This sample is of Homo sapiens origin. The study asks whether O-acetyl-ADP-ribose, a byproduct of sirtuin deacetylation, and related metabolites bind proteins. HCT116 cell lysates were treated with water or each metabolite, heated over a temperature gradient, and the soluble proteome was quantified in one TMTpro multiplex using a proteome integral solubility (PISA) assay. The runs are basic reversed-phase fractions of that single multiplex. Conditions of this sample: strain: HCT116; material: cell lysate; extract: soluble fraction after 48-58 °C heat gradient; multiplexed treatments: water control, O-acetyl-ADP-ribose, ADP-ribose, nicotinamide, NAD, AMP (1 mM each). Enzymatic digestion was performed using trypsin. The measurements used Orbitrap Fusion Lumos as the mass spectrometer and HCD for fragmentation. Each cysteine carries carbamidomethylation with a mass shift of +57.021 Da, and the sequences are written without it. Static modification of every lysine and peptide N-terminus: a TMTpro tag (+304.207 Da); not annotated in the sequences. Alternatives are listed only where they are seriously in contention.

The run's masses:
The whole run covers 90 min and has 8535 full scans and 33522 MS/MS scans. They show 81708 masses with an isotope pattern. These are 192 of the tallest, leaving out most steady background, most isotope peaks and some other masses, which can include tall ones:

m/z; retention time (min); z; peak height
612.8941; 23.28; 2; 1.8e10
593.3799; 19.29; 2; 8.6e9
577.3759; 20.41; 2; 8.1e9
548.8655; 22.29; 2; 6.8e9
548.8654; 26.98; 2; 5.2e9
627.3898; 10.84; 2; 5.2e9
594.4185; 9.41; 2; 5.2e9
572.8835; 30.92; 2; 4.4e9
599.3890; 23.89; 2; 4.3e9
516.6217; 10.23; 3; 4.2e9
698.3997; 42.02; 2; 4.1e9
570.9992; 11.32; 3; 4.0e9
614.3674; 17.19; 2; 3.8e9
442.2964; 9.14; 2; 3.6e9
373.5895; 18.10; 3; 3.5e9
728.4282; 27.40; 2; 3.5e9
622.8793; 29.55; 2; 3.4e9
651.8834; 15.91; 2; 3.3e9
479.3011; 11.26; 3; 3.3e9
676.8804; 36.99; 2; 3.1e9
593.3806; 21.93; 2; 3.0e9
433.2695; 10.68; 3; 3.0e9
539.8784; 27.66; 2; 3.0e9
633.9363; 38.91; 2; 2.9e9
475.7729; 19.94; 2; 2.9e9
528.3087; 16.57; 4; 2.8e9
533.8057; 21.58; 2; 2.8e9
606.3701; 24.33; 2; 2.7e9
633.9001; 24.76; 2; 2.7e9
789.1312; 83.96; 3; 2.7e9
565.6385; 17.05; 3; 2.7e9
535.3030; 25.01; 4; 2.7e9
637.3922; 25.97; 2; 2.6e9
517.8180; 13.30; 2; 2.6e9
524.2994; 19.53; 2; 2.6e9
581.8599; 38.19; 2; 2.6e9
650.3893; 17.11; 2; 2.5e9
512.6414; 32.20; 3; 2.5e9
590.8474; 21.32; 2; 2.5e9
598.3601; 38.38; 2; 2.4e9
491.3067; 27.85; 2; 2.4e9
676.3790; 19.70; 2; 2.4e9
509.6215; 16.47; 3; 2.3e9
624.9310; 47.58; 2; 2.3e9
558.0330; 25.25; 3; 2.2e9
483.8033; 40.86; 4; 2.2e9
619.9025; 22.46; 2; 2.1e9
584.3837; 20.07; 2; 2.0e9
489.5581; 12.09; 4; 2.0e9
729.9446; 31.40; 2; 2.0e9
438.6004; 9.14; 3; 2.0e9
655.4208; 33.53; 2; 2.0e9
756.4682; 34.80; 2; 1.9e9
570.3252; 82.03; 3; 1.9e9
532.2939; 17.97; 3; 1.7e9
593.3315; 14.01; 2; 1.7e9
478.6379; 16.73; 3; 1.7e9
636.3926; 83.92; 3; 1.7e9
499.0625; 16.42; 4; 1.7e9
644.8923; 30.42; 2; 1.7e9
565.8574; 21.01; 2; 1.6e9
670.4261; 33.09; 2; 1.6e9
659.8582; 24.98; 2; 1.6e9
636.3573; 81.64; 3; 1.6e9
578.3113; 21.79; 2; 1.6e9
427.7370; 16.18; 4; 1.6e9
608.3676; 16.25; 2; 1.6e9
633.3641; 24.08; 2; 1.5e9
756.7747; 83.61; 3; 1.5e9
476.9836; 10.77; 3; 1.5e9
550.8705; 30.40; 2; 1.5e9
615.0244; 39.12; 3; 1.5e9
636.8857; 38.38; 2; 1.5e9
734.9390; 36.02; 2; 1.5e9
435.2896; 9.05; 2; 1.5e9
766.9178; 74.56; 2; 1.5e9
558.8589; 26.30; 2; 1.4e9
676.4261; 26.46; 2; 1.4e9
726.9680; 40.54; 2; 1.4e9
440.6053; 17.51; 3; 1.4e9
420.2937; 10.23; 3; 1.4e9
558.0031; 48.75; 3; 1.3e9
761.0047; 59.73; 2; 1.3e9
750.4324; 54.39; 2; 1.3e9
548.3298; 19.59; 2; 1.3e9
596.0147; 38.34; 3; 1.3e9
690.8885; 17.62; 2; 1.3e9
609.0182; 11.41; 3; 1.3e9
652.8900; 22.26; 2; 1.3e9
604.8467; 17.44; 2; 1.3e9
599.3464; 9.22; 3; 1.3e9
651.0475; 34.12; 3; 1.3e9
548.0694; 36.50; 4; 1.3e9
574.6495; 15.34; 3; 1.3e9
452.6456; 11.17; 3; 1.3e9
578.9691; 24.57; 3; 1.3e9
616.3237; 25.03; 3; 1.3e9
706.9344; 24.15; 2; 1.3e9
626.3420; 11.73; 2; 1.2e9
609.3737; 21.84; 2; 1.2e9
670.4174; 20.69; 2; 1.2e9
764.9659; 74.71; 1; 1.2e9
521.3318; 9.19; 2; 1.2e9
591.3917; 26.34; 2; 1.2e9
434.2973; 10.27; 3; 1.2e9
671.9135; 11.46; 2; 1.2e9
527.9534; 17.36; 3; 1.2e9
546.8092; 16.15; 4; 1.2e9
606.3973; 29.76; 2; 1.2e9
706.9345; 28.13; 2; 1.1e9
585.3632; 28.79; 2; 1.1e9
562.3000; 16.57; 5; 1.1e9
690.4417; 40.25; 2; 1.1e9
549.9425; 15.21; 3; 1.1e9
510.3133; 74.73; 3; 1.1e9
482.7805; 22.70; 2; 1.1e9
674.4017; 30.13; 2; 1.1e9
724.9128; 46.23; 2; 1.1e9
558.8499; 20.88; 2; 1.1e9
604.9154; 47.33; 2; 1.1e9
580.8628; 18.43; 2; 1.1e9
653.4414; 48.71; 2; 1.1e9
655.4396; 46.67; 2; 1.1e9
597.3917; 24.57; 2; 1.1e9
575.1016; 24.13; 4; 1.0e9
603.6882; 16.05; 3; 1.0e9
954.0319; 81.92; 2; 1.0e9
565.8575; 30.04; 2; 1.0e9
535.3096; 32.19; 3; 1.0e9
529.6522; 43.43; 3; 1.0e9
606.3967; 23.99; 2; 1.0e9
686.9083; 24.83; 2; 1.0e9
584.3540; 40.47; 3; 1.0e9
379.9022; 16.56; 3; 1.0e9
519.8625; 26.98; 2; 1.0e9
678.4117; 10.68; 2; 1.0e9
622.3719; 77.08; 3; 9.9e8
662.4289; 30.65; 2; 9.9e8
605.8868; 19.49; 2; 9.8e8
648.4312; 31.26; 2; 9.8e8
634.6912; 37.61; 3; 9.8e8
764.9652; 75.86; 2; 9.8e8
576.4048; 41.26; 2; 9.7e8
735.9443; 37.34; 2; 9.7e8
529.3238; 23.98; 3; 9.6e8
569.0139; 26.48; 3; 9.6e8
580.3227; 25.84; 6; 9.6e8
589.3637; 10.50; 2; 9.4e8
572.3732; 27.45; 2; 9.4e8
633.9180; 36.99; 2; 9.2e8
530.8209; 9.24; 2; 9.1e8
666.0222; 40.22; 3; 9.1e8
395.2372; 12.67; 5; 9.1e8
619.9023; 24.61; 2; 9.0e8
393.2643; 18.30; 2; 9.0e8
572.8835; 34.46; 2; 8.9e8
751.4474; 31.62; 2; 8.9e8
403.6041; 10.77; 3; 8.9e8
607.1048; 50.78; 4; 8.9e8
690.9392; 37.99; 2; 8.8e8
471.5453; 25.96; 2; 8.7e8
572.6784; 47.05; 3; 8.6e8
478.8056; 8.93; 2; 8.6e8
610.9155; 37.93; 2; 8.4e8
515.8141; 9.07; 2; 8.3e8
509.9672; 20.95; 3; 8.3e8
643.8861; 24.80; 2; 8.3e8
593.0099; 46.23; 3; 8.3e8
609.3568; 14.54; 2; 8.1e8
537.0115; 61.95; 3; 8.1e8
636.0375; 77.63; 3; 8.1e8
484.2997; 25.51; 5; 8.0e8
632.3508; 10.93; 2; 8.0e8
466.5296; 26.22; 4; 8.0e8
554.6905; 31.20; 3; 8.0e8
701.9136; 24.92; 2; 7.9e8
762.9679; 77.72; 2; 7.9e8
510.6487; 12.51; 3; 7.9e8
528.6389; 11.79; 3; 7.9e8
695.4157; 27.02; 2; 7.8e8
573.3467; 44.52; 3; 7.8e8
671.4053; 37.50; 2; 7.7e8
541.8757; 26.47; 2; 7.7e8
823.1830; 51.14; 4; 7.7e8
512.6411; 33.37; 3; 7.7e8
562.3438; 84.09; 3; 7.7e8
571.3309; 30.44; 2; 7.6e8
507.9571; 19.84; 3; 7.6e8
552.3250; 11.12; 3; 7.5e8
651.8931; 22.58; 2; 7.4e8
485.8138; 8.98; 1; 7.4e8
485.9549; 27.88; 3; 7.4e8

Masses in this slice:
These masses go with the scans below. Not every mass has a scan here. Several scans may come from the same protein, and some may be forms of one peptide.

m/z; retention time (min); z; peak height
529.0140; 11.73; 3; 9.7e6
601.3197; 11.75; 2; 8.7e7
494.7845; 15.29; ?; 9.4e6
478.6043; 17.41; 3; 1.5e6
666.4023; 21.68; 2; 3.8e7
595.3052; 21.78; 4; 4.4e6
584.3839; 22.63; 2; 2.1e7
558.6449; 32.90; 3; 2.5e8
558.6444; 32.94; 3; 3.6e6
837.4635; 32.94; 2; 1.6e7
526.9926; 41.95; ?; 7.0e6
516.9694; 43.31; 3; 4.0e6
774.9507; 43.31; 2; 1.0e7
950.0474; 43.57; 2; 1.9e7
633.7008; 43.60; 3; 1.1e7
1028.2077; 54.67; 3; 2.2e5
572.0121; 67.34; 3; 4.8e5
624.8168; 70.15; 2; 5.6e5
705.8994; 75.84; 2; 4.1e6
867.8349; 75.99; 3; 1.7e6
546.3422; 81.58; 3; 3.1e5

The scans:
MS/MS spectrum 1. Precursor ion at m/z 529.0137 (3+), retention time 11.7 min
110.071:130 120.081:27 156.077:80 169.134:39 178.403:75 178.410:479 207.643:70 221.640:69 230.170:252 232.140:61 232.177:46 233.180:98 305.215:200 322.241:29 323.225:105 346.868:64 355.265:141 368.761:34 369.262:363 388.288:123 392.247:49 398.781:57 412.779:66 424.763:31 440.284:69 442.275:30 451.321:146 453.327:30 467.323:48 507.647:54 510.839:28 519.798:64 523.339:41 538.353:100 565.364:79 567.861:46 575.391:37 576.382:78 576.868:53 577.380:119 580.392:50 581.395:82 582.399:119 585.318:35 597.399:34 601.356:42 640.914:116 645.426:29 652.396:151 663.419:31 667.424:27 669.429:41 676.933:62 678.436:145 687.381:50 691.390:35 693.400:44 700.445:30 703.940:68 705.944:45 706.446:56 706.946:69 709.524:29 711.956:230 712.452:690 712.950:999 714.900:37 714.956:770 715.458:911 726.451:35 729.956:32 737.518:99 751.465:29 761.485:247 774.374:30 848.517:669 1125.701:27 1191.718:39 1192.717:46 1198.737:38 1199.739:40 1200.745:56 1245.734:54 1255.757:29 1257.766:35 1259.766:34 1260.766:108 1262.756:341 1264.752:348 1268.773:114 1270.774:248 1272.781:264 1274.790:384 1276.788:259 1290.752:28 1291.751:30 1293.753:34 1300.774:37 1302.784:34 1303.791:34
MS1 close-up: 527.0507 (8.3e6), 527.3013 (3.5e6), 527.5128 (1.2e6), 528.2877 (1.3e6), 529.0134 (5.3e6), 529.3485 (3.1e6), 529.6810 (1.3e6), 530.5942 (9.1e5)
Potential peptides: none found

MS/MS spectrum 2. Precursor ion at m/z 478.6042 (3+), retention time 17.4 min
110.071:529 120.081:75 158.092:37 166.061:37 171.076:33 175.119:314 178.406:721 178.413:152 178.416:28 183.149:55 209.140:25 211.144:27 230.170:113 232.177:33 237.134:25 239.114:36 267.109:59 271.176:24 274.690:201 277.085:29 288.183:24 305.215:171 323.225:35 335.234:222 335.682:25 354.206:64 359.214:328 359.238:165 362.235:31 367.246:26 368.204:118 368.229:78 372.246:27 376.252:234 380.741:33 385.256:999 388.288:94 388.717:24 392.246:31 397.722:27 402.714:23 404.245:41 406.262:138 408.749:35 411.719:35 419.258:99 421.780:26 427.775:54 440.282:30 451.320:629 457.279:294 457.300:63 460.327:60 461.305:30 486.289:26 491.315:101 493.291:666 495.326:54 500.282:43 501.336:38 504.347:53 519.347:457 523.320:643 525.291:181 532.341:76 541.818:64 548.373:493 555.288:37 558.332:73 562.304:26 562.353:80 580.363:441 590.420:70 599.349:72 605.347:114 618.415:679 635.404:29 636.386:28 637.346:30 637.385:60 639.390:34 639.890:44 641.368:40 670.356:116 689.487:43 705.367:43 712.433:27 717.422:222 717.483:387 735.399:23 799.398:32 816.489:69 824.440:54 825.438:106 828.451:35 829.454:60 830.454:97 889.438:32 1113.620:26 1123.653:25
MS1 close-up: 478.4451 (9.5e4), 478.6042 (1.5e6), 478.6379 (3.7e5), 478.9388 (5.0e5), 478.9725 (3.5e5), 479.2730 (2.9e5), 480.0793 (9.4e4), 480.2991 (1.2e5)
Potential peptides:
1. AFM(+15.99)ESPK | more likely than not, 75%
Protein: Proliferation marker protein Ki-67 (MKI67, P46013), if the peptide is right
Ions assigned: 451.320 = y1; 548.373 = y2; 274.690 = y2 2+; 635.404 = y3; 376.252 = b1; 523.320 = b2; 670.356 = b3; 799.398 = b4; 735.399 = b4-CH4SO; 495.326 = a2; 120.081 = imm. F; 305.215 = tag ion

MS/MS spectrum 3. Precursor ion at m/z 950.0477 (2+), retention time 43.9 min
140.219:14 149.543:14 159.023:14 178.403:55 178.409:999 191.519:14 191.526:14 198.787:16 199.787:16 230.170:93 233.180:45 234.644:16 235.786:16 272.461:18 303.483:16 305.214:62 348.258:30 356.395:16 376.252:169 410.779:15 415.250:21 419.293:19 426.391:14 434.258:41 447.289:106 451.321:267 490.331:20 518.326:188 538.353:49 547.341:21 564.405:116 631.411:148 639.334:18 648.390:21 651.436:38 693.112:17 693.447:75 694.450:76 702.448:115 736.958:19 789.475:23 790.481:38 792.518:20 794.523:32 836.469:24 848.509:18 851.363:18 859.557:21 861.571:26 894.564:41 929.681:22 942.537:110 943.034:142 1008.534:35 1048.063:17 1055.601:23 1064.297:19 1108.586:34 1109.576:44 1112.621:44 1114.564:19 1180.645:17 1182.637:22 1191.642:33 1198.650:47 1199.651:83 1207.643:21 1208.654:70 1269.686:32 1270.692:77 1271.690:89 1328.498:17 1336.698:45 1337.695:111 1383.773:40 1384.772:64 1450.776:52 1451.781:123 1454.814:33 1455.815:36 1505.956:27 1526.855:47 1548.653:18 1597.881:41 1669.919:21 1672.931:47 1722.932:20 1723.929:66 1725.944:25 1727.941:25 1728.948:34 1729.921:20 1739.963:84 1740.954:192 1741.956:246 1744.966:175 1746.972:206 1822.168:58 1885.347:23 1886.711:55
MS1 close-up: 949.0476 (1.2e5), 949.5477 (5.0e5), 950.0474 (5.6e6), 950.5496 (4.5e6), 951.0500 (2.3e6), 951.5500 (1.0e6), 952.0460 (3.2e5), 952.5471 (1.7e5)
Potential peptides:
1. AAALASGCTVEIK | almost certain, 99%
Protein: Xaa-Arg dipeptidase (PM20D2, Q8IYS1)
Ions assigned: 451.321 = y1; 564.405 = y2; 693.447 = y3; 792.518 = y4; 376.252 = b1; 447.289 = b2; 518.326 = b3; 631.411 = b4; 702.448 = b5; 789.475 = b6; 348.258 = a1; 419.293 = a2; 490.331 = a3; 305.214 = tag ion

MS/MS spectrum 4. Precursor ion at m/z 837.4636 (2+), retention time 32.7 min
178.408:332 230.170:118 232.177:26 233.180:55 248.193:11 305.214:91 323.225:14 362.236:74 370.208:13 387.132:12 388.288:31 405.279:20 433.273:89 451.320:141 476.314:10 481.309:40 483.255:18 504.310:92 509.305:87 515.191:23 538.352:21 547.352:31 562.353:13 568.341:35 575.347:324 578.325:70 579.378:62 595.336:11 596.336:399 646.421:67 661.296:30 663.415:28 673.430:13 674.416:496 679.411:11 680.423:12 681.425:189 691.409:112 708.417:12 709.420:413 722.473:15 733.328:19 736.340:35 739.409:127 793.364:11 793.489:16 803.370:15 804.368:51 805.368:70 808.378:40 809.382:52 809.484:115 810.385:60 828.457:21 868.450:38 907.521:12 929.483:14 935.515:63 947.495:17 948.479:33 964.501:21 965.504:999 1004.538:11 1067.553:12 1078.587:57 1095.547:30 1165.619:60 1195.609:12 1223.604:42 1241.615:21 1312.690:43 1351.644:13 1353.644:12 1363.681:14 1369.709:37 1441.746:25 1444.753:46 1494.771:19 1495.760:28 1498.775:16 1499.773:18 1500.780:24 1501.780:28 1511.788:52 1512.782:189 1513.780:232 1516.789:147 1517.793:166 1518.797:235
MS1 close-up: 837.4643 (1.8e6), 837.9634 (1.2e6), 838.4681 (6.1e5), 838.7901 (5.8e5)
Potential peptides:
1. GFSIPECQK | almost certain, 99%
Protein: Citrate synthase, mitochondrial (CS, O75390)
Ions assigned: 451.320 = y1; 579.378 = y2; 739.409 = y3; 868.450 = y4; 965.504 = y5; 483.255 = y5 2+; 1078.587 = y6; 1165.619 = y7; 1312.690 = y8; 362.236 = b1; 509.305 = b2; 596.336 = b3; 709.420 = b4; 935.515 = b6; 1095.547 = b7; 1223.604 = b8; 562.353 = y2-NH3; 947.495 = y5-H2O; 948.479 = y5-NH3; 578.325 = b3-H2O; 691.409 = b4-H2O; 481.309 = a2; 568.341 = a3; 681.425 = a4; 907.521 = a6; 1067.553 = a7; 1195.609 = a8; 828.457 = p-H2O 2+; 387.132 = internal PEC; 515.191 = internal PECQ; 305.214 = tag ion

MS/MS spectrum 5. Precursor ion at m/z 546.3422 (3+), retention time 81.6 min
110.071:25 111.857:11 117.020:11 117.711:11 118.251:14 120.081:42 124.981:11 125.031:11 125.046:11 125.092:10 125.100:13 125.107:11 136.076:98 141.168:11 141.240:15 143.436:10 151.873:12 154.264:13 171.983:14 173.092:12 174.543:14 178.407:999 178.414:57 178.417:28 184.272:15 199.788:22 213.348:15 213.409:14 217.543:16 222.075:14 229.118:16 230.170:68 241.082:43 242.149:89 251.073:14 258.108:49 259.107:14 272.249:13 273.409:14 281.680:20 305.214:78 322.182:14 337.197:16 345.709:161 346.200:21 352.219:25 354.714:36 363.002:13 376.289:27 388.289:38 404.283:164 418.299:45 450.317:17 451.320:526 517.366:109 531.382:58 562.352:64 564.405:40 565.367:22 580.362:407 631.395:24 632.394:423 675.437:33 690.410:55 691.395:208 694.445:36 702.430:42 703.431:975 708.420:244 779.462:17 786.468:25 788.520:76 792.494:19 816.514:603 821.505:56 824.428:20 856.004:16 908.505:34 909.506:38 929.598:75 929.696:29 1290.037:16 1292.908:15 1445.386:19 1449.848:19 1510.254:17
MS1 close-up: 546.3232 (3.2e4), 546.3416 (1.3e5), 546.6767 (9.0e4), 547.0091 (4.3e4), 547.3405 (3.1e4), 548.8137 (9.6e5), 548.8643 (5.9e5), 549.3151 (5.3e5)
Potential peptides:
1. VLDAIIQEK | almost certain, 98%
Protein: Structural maintenance of chromosomes protein 4 (SMC4, Q9NTJ3)
Ions assigned: 451.320 = y1; 580.362 = y2; 708.420 = y3; 354.714 = y3 2+; 821.505 = y4; 404.283 = b1; 517.366 = b2; 632.394 = b3; 703.431 = b4; 816.514 = b5; 929.598 = b6; 562.352 = y2-H2O; 281.680 = y2-H2O 2+; 690.410 = y3-H2O; 691.395 = y3-NH3; 345.709 = y3-H2O 2+; 346.200 = y3-NH3 2+; 376.289 = a1; 675.437 = a4; 788.520 = a5; 229.118 = internal LD; 242.149 = internal IQ; 258.108 = internal QE; 305.214 = tag ion

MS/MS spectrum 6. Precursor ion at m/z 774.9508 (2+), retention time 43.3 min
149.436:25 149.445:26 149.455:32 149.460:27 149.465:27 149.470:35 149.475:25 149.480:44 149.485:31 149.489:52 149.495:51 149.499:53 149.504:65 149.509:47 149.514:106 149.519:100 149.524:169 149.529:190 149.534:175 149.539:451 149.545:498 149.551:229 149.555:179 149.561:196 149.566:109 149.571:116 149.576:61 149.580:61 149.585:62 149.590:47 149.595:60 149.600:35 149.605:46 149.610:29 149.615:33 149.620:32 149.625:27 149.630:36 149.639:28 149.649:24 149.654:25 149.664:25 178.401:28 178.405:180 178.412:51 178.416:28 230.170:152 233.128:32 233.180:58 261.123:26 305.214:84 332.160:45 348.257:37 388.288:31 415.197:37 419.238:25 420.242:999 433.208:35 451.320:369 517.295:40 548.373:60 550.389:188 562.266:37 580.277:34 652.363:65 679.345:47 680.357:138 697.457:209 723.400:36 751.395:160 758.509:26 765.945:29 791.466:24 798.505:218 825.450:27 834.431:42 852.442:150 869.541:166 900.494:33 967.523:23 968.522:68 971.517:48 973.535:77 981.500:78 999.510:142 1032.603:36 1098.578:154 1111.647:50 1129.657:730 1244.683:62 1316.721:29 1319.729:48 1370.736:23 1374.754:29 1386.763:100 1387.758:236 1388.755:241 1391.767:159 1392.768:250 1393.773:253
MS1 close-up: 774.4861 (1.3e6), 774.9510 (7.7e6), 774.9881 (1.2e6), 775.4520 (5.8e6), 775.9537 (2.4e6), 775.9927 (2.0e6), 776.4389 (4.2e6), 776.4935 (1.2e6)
Potential peptides:
1. DPYATFVK | almost certain, 99%
Protein: Cofilin-1 (CFL1, P23528)
Ions assigned: 451.320 = y1; 550.389 = y2; 697.457 = y3; 798.505 = y4; 869.541 = y5; 1032.603 = y6; 1129.657 = y7; 420.242 = b1; 517.295 = b2; 680.357 = b3; 751.395 = b4; 852.442 = b5; 999.510 = b6; 1098.578 = b7; 1111.647 = y7-H2O; 834.431 = b5-H2O; 981.500 = b6-H2O; 652.363 = a3; 723.400 = a4; 971.517 = a6; 765.945 = p-H2O 2+; 332.160 = internal PYA; 433.208 = internal PYAT; 580.277 = internal PYATF; 679.345 = internal PYATFV; 305.214 = tag ion

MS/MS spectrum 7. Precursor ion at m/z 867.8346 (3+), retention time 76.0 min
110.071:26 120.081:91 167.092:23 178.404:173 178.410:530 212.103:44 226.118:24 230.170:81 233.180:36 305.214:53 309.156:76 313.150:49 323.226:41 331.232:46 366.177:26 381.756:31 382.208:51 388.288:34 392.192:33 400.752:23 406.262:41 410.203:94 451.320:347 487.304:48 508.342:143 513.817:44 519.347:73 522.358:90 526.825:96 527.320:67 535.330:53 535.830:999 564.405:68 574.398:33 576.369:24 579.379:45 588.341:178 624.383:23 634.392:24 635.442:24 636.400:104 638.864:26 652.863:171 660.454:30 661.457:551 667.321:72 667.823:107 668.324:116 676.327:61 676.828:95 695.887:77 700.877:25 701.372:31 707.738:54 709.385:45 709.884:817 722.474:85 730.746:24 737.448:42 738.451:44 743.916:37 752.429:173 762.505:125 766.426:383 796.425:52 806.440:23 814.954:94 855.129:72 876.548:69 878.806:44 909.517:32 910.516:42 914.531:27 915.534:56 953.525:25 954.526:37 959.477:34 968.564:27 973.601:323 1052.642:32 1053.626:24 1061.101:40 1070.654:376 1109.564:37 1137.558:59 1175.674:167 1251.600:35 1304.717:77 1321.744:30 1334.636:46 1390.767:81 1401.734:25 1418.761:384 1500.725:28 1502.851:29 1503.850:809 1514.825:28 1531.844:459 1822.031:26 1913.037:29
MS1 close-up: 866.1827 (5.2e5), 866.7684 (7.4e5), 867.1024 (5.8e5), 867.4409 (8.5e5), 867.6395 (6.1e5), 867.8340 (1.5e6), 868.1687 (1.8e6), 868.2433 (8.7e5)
Potential peptides:
1. LRPELFDENLPPNTPLK | almost certain, 99%
Protein: Proliferation marker protein Ki-67 (MKI67, P46013)
Ions assigned: 451.320 = y1; 564.405 = y2; 661.457 = y3; 331.232 = y3 2+; 762.505 = y4; 381.756 = y4 2+; 876.548 = y5; 973.601 = y6; 487.304 = y6 2+; 1070.654 = y7; 535.830 = y7 2+; 574.398 = b2; 400.752 = b4 2+; 1175.674 = b7; 588.341 = b7 2+; 1304.717 = b8; 652.863 = b8 2+; 1418.761 = b9; 709.884 = b9 2+; 1531.844 = b10; 766.426 = b10 2+; 814.954 = b11 2+; 1052.642 = y7-H2O; 1053.626 = y7-NH3; 526.825 = y7-H2O 2+; 527.320 = y7-NH3 2+; 1913.037 = y14-H2O; 1401.734 = b9-NH3; 700.877 = b9-H2O 2+; 701.372 = b9-NH3 2+; 1514.825 = b10-NH3; 806.440 = b11-NH3 2+; 1390.767 = a9; 1503.850 = a10; 212.103 = internal PN; 309.156 = internal PPN; 313.150 = internal PNT; 410.203 = internal PPNT; 120.081 = imm. F; 305.214 = tag ion

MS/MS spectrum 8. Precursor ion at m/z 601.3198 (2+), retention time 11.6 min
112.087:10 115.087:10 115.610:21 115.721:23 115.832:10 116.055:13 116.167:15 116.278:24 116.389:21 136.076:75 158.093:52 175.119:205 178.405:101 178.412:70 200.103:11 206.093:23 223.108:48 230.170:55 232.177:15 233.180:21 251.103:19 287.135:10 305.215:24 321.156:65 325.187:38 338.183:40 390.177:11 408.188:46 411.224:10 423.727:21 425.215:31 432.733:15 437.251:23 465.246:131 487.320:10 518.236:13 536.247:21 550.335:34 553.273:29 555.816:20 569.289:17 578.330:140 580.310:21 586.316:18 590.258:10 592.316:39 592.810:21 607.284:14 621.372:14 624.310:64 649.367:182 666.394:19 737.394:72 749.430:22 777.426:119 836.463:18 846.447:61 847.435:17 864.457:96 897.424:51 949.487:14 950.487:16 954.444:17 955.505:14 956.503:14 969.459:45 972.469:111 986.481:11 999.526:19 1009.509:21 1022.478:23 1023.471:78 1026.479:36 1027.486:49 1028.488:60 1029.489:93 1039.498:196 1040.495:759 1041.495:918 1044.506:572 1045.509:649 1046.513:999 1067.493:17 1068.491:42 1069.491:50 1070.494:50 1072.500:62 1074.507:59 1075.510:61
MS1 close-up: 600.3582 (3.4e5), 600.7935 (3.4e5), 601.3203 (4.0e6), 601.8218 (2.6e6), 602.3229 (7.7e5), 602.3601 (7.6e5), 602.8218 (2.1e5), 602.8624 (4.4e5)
Potential peptides:
1. CIAQSYR | almost certain, 99%
Protein: Asparagine--tRNA ligase, cytoplasmic (NARS1, O43776)
Ions assigned: 175.119 = y1; 338.183 = y2; 425.215 = y3; 553.273 = y4; 624.310 = y5; 737.394 = y6; 465.246 = b1; 578.330 = b2; 649.367 = b3; 777.426 = b4; 864.457 = b5; 158.093 = y1-NH3; 321.156 = y2-NH3; 408.188 = y3-NH3; 536.247 = y4-NH3; 607.284 = y5-NH3; 846.447 = b5-H2O; 847.435 = b5-NH3; 1009.509 = b6-H2O; 437.251 = a1; 550.335 = a2; 621.372 = a3; 749.430 = a4; 836.463 = a5; 592.316 = p-H2O 2+; 592.810 = p-NH3 2+; 287.135 = internal AQS; 112.087 = imm. R-NH3; 136.076 = imm. Y; 305.215 = tag ion

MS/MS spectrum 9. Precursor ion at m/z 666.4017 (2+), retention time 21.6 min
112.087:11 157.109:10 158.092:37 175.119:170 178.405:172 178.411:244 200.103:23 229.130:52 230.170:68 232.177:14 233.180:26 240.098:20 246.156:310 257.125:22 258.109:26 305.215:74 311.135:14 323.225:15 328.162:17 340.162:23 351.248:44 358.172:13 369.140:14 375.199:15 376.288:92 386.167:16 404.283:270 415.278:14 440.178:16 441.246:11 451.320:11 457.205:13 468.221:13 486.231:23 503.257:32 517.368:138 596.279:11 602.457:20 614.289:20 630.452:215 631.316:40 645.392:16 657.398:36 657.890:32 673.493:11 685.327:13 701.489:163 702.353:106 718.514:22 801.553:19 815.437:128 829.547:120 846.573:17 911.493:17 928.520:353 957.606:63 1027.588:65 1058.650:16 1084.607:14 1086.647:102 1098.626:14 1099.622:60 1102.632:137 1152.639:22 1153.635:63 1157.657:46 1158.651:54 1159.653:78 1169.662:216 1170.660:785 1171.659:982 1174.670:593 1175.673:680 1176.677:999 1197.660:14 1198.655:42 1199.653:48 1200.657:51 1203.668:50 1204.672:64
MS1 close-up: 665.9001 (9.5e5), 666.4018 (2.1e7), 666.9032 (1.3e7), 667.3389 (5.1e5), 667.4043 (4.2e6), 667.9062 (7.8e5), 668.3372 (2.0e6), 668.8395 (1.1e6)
Potential peptides:
1. VLLAQQEAR | almost certain, 99%
Protein: Leukocyte receptor cluster member 1 (LENG1, Q96BZ8)
Ions assigned: 175.119 = y1; 246.156 = y2; 375.199 = y3; 503.257 = y4; 631.316 = y5; 702.353 = y6; 815.437 = y7; 928.520 = y8; 404.283 = b1; 517.368 = b2; 630.452 = b3; 701.489 = b4; 829.547 = b5; 957.606 = b6; 1086.647 = b7; 157.109 = y1-H2O; 158.092 = y1-NH3; 229.130 = y2-NH3; 358.172 = y3-NH3; 486.231 = y4-NH3; 614.289 = y5-NH3; 685.327 = y6-NH3; 911.493 = y8-NH3; 376.288 = a1; 602.457 = a3; 673.493 = a4; 801.553 = a5; 1058.650 = a7; 657.398 = p-H2O 2+; 657.890 = p-NH3 2+; 328.162 = internal AQQ; 386.167 = internal QQE; 441.246 = internal LAQQ; 457.205 = internal AQQE; 112.087 = imm. R-NH3; 305.215 = tag ion

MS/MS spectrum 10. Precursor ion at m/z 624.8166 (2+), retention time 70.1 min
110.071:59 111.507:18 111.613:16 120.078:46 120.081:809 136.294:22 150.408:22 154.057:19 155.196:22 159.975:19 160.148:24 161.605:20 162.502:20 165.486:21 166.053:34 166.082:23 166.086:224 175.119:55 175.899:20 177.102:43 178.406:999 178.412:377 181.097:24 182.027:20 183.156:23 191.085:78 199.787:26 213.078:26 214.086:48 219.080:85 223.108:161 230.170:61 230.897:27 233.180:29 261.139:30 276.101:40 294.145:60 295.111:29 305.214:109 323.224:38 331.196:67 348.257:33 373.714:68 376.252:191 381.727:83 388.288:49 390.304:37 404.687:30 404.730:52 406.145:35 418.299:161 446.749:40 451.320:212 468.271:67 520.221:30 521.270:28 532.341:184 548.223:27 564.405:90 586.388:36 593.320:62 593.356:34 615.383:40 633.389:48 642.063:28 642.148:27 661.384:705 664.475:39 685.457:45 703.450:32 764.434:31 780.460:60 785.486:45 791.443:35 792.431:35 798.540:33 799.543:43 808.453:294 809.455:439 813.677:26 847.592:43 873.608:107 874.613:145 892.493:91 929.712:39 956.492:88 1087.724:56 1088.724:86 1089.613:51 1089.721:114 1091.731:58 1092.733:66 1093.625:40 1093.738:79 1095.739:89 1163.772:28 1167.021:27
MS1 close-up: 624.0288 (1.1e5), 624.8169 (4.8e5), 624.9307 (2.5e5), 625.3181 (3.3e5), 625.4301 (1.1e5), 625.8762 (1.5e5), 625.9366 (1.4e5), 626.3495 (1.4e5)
Potential peptides:
1. LNEFM(+15.99)AGF | almost certain, 99%
Protein: Structural maintenance of chromosomes protein 4 (SMC4, Q9NTJ3)
Ions assigned: 166.086 = y1; 223.108 = y2; 294.145 = y3; 418.299 = b1; 532.341 = b2; 661.384 = b3; 808.453 = b4; 390.304 = a1; 633.389 = a3; 780.460 = a4; 276.101 = internal M(+15.99)AG; 120.081 = imm. F; 305.214 = tag ion

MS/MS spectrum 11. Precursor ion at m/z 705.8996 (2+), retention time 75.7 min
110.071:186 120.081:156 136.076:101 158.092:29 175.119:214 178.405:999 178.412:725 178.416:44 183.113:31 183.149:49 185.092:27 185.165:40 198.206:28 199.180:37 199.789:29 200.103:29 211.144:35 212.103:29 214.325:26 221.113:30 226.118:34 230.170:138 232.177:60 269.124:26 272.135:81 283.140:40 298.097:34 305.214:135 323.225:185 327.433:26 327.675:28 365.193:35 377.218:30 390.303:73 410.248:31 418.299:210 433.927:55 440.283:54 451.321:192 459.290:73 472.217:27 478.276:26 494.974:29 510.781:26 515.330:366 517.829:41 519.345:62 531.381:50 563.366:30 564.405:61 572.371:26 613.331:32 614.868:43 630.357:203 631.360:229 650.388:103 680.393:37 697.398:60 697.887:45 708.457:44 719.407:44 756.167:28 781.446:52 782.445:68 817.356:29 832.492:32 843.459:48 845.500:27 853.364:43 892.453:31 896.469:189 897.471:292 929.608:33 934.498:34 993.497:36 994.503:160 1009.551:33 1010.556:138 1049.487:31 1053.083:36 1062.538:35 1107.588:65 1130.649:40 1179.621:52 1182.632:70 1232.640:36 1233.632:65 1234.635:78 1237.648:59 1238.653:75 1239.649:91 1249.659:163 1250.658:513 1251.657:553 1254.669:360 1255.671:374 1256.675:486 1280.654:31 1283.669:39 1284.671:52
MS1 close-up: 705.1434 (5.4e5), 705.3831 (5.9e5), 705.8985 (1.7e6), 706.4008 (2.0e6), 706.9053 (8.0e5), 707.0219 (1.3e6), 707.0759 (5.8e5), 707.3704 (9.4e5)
Potential peptides:
1. LTFDDLLNR | almost certain, 99%
Protein: Asparagine--tRNA ligase, cytoplasmic (NARS1, O43776)
Ions assigned: 175.119 = y1; 515.330 = y4; 630.357 = y5; 892.453 = y7; 993.497 = y8; 418.299 = b1; 519.345 = b2; 781.446 = b4; 896.469 = b5; 1009.551 = b6; 158.092 = y1-NH3; 272.135 = y2-NH3; 613.331 = y5-NH3; 390.303 = a1; 120.081 = imm. F; 305.214 = tag ion

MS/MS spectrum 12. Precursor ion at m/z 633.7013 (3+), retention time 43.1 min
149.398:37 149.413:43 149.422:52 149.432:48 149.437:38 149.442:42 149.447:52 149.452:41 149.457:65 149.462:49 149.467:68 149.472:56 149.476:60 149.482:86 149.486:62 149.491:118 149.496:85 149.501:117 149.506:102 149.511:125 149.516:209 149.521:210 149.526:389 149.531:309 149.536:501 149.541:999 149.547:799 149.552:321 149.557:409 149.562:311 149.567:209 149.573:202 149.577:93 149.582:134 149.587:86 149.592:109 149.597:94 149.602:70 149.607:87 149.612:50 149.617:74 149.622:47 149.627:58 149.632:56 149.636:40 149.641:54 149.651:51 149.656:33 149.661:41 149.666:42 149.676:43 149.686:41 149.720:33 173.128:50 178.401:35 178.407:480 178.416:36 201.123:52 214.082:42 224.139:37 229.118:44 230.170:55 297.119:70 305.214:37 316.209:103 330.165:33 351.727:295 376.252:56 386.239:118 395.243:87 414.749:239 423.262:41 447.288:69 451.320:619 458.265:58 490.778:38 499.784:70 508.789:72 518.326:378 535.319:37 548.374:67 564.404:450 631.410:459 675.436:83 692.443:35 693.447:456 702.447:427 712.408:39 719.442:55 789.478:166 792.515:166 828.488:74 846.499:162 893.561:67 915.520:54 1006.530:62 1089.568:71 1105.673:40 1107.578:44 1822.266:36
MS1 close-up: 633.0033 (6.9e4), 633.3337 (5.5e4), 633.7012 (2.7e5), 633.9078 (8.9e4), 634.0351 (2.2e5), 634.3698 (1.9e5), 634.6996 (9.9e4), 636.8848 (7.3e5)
Same neutral mass as scan 3, at another charge. The peaks in common include that scan's b3, b4, b5, b6, y1, y2, y3 and y4.
Potential peptides:
1. AAALASGCTVEIK | almost certain, 99%
Protein: Xaa-Arg dipeptidase (PM20D2, Q8IYS1)
Ions assigned: 451.320 = y1; 564.404 = y2; 693.447 = y3; 792.515 = y4; 893.561 = y5; 376.252 = b1; 447.288 = b2; 518.326 = b3; 631.410 = b4; 702.447 = b5; 789.478 = b6; 846.499 = b7; 1006.530 = b8; 1107.578 = b9; 675.436 = y3-H2O; 828.488 = b7-H2O; 1089.568 = b9-H2O; 330.165 = internal TVE; 305.214 = tag ion

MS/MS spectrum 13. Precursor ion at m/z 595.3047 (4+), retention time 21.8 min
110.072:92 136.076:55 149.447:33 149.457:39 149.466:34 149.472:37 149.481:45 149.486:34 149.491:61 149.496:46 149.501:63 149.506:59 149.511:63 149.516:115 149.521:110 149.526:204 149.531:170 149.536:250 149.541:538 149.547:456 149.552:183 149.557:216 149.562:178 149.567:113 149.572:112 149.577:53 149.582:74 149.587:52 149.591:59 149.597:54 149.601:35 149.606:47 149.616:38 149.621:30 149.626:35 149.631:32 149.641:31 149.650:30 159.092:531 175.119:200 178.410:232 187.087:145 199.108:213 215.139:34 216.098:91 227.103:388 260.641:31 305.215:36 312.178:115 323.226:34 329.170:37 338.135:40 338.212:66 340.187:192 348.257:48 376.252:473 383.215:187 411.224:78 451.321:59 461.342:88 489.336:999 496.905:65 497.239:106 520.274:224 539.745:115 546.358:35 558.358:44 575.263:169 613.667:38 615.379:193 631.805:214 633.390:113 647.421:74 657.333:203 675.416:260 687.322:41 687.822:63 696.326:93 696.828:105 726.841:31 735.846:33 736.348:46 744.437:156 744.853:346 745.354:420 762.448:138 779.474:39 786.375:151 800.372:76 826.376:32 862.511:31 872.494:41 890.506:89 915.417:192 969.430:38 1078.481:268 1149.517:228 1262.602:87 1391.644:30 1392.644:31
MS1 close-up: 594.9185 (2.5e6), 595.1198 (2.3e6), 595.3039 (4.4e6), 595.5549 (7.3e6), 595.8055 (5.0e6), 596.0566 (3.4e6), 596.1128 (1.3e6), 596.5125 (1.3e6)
Potential peptides:
1. AIWSQPELAYEEHHAHR | almost certain, 99%
Protein: Xaa-Arg dipeptidase (PM20D2, Q8IYS1)
Ions assigned: 175.119 = y1; 312.178 = y2; 383.215 = y3; 520.274 = y4; 260.641 = y4 2+; 657.333 = y5; 329.170 = y5 2+; 786.375 = y6; 915.417 = y7; 1078.481 = y8; 539.745 = y8 2+; 1149.517 = y9; 575.263 = y9 2+; 1262.602 = y10; 631.805 = y10 2+; 1391.644 = y11; 696.326 = y11 2+; 744.853 = y12 2+; 496.905 = y12 3+; 376.252 = b1; 489.336 = b2; 675.416 = b3; 762.448 = b4; 890.506 = b5; 687.322 = y11-H2O 2+; 735.846 = y12-H2O 2+; 800.372 = y13-NH3 2+; 744.437 = b4-H2O; 872.494 = b5-H2O; 348.257 = a1; 461.342 = a2; 647.421 = a3; 862.511 = a5; 199.108 = internal PE-CO; 216.098 = internal SQ; 227.103 = internal PE; 340.187 = internal PEL; 411.224 = internal PELA; 110.072 = imm. H; 136.076 = imm. Y; 159.092 = imm. W; 305.215 = tag ion; 497.239 = y12 3+ isotope; 687.822 = y11-H2O 2+ isotope; 696.828 = y11 2+ isotope; 736.348 = y12-H2O 2+ isotope; 745.354 = y12 2+ isotope; 1392.644 = y11 isotope

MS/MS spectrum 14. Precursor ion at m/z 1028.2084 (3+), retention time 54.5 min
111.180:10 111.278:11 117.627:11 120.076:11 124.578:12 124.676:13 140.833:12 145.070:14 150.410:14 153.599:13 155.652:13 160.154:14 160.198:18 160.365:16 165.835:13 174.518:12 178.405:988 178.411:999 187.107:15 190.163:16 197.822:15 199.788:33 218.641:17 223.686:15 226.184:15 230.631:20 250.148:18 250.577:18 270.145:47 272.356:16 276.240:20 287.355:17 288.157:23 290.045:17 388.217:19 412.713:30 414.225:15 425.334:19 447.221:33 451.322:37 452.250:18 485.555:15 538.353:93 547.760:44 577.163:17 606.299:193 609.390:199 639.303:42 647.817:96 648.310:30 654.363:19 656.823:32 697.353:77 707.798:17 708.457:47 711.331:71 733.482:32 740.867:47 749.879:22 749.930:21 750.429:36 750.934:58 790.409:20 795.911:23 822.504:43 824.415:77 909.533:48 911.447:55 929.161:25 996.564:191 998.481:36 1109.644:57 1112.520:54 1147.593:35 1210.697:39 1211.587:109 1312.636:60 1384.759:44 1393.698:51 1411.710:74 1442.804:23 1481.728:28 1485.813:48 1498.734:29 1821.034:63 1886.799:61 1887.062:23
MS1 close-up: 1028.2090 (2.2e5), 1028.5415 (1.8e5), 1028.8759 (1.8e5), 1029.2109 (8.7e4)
Potential peptides:
1. M(+15.99)SGDLSSNVTVSVTSSTISSNVASK | almost certain, 99%
Protein: Keratin, type II cytoskeletal 2 epidermal (KRT2, P35908) (or a close relative), a common contaminant
Ions assigned: 451.322 = y1; 538.353 = y2; 609.390 = y3; 708.457 = y4; 822.504 = y5; 909.533 = y6; 996.564 = y7; 1109.644 = y8; 1210.697 = y9; 1384.759 = y11; 1485.813 = y12; 452.250 = b1; 711.331 = b4; 824.415 = b5; 911.447 = b6; 998.481 = b7; 1112.520 = b8; 1211.587 = b9; 1312.636 = b10; 1411.710 = b11; 1498.734 = b12; 1147.593 = b9-CH4SO; 1393.698 = b11-H2O; 1481.728 = b12-NH3; 270.145 = internal LSS-H2O; 288.157 = internal LSS

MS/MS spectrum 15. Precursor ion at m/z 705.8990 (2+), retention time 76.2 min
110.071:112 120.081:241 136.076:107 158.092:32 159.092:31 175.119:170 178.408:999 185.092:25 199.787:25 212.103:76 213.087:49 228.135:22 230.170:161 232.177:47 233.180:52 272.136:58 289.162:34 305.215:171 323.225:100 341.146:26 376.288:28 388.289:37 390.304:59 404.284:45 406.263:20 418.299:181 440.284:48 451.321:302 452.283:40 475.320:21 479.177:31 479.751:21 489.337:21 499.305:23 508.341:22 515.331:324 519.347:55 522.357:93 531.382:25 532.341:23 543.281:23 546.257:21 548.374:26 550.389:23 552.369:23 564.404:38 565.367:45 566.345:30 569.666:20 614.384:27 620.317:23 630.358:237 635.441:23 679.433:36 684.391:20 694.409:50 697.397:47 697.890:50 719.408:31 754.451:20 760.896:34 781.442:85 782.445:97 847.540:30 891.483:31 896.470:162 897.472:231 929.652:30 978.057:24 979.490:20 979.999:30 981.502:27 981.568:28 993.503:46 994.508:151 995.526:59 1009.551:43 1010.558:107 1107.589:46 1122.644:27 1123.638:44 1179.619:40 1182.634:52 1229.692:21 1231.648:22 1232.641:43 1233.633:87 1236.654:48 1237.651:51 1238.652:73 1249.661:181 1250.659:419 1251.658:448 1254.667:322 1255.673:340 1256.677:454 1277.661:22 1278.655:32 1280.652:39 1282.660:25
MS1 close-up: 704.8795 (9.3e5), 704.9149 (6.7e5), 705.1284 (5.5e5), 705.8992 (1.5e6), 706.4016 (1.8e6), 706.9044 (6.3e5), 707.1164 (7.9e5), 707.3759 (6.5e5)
Same precursor as scan 11. The peaks in common include that scan's b2, b4, b5, b6, y1, y4, y5 and y8.
Potential peptides:
1. LTFDDLLNR | almost certain, 99%
Protein: Asparagine--tRNA ligase, cytoplasmic (NARS1, O43776)
Ions assigned: 175.119 = y1; 289.162 = y2; 515.331 = y4; 630.358 = y5; 993.503 = y8; 418.299 = b1; 519.347 = b2; 781.442 = b4; 896.470 = b5; 1009.551 = b6; 1122.644 = b7; 158.092 = y1-NH3; 272.136 = y2-NH3; 390.304 = a1; 479.177 = internal TFDD; 120.081 = imm. F; 305.215 = tag ion

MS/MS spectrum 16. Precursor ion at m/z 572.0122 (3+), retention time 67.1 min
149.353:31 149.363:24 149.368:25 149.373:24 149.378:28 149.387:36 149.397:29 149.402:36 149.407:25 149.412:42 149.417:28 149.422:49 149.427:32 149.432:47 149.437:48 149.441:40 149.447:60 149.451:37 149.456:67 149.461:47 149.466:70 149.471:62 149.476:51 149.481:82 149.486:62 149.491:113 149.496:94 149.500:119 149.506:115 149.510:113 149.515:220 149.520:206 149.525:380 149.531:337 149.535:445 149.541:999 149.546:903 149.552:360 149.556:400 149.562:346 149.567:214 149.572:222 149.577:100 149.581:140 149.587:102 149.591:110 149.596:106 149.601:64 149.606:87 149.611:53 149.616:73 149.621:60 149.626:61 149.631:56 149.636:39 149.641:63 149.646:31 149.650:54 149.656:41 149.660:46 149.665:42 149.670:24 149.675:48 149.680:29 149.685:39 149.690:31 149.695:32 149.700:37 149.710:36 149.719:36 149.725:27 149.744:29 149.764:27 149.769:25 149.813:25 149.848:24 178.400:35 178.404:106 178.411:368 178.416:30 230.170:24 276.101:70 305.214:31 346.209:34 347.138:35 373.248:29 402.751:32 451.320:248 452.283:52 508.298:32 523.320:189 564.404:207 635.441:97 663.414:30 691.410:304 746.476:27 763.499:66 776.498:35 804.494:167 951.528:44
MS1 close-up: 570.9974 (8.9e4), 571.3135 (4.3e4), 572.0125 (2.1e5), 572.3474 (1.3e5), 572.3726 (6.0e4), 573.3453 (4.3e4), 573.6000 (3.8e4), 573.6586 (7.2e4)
Potential peptides:
1. FAPAIM(+15.99)QALK | highly likely, 90%
Protein: Threonine synthase-like 1 (THNSL1, Q8IYQ7)
Ions assigned: 451.320 = y1; 564.404 = y2; 635.441 = y3; 763.499 = y4; 452.283 = b1; 523.320 = b2; 691.410 = b4; 804.494 = b5; 951.528 = b6; 746.476 = y4-NH3; 663.414 = a4; 776.498 = a5; 305.214 = tag ion

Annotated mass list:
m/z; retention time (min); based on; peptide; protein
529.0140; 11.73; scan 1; unknown; -
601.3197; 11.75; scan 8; CIAQSYR; NARS1
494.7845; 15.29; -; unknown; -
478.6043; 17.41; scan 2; AFM(+15.99)ESPK (uncertain); MKI67, if the peptide is right
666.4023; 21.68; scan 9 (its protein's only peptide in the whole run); VLLAQQEAR; LENG1 (rests on one peptide)
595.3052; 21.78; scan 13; AIWSQPELAYEEHHAHR; PM20D2
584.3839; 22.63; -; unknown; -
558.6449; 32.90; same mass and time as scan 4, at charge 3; GFSIPECQK; CS
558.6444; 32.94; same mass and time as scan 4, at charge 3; GFSIPECQK; CS
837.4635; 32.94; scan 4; GFSIPECQK; CS
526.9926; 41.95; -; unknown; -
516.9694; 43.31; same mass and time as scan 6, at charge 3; DPYATFVK; CFL1
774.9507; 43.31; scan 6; DPYATFVK; CFL1
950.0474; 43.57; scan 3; AAALASGCTVEIK; PM20D2
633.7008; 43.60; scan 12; AAALASGCTVEIK; PM20D2
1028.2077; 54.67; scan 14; M(+15.99)SGDLSSNVTVSVTSSTISSNVASK; KRT2 (or a close relative), a contaminant
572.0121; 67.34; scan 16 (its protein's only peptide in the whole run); FAPAIM(+15.99)QALK; THNSL1 (rests on one peptide)
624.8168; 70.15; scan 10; LNEFM(+15.99)AGF; SMC4
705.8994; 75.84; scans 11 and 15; LTFDDLLNR; NARS1
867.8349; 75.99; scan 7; LRPELFDENLPPNTPLK; MKI67
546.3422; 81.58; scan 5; VLDAIIQEK; SMC4

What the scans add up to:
- Scans 3, 12 and 13: 2 peptides of Xaa-Arg dipeptidase (PM20D2, Q8IYS1). These scans cover residues 44-60 and 296-308 of its 436 residues.
- Scans 5 and 10: 2 peptides of Structural maintenance of chromosomes protein 4 (SMC4, Q9NTJ3). These scans cover residues 599-607 and 1132-1139 of its 1288 residues.
- Scans 8, 11 and 15: 2 peptides of Asparagine--tRNA ligase, cytoplasmic (NARS1, O43776). These scans cover residues 316-322 and 345-353 of its 548 residues.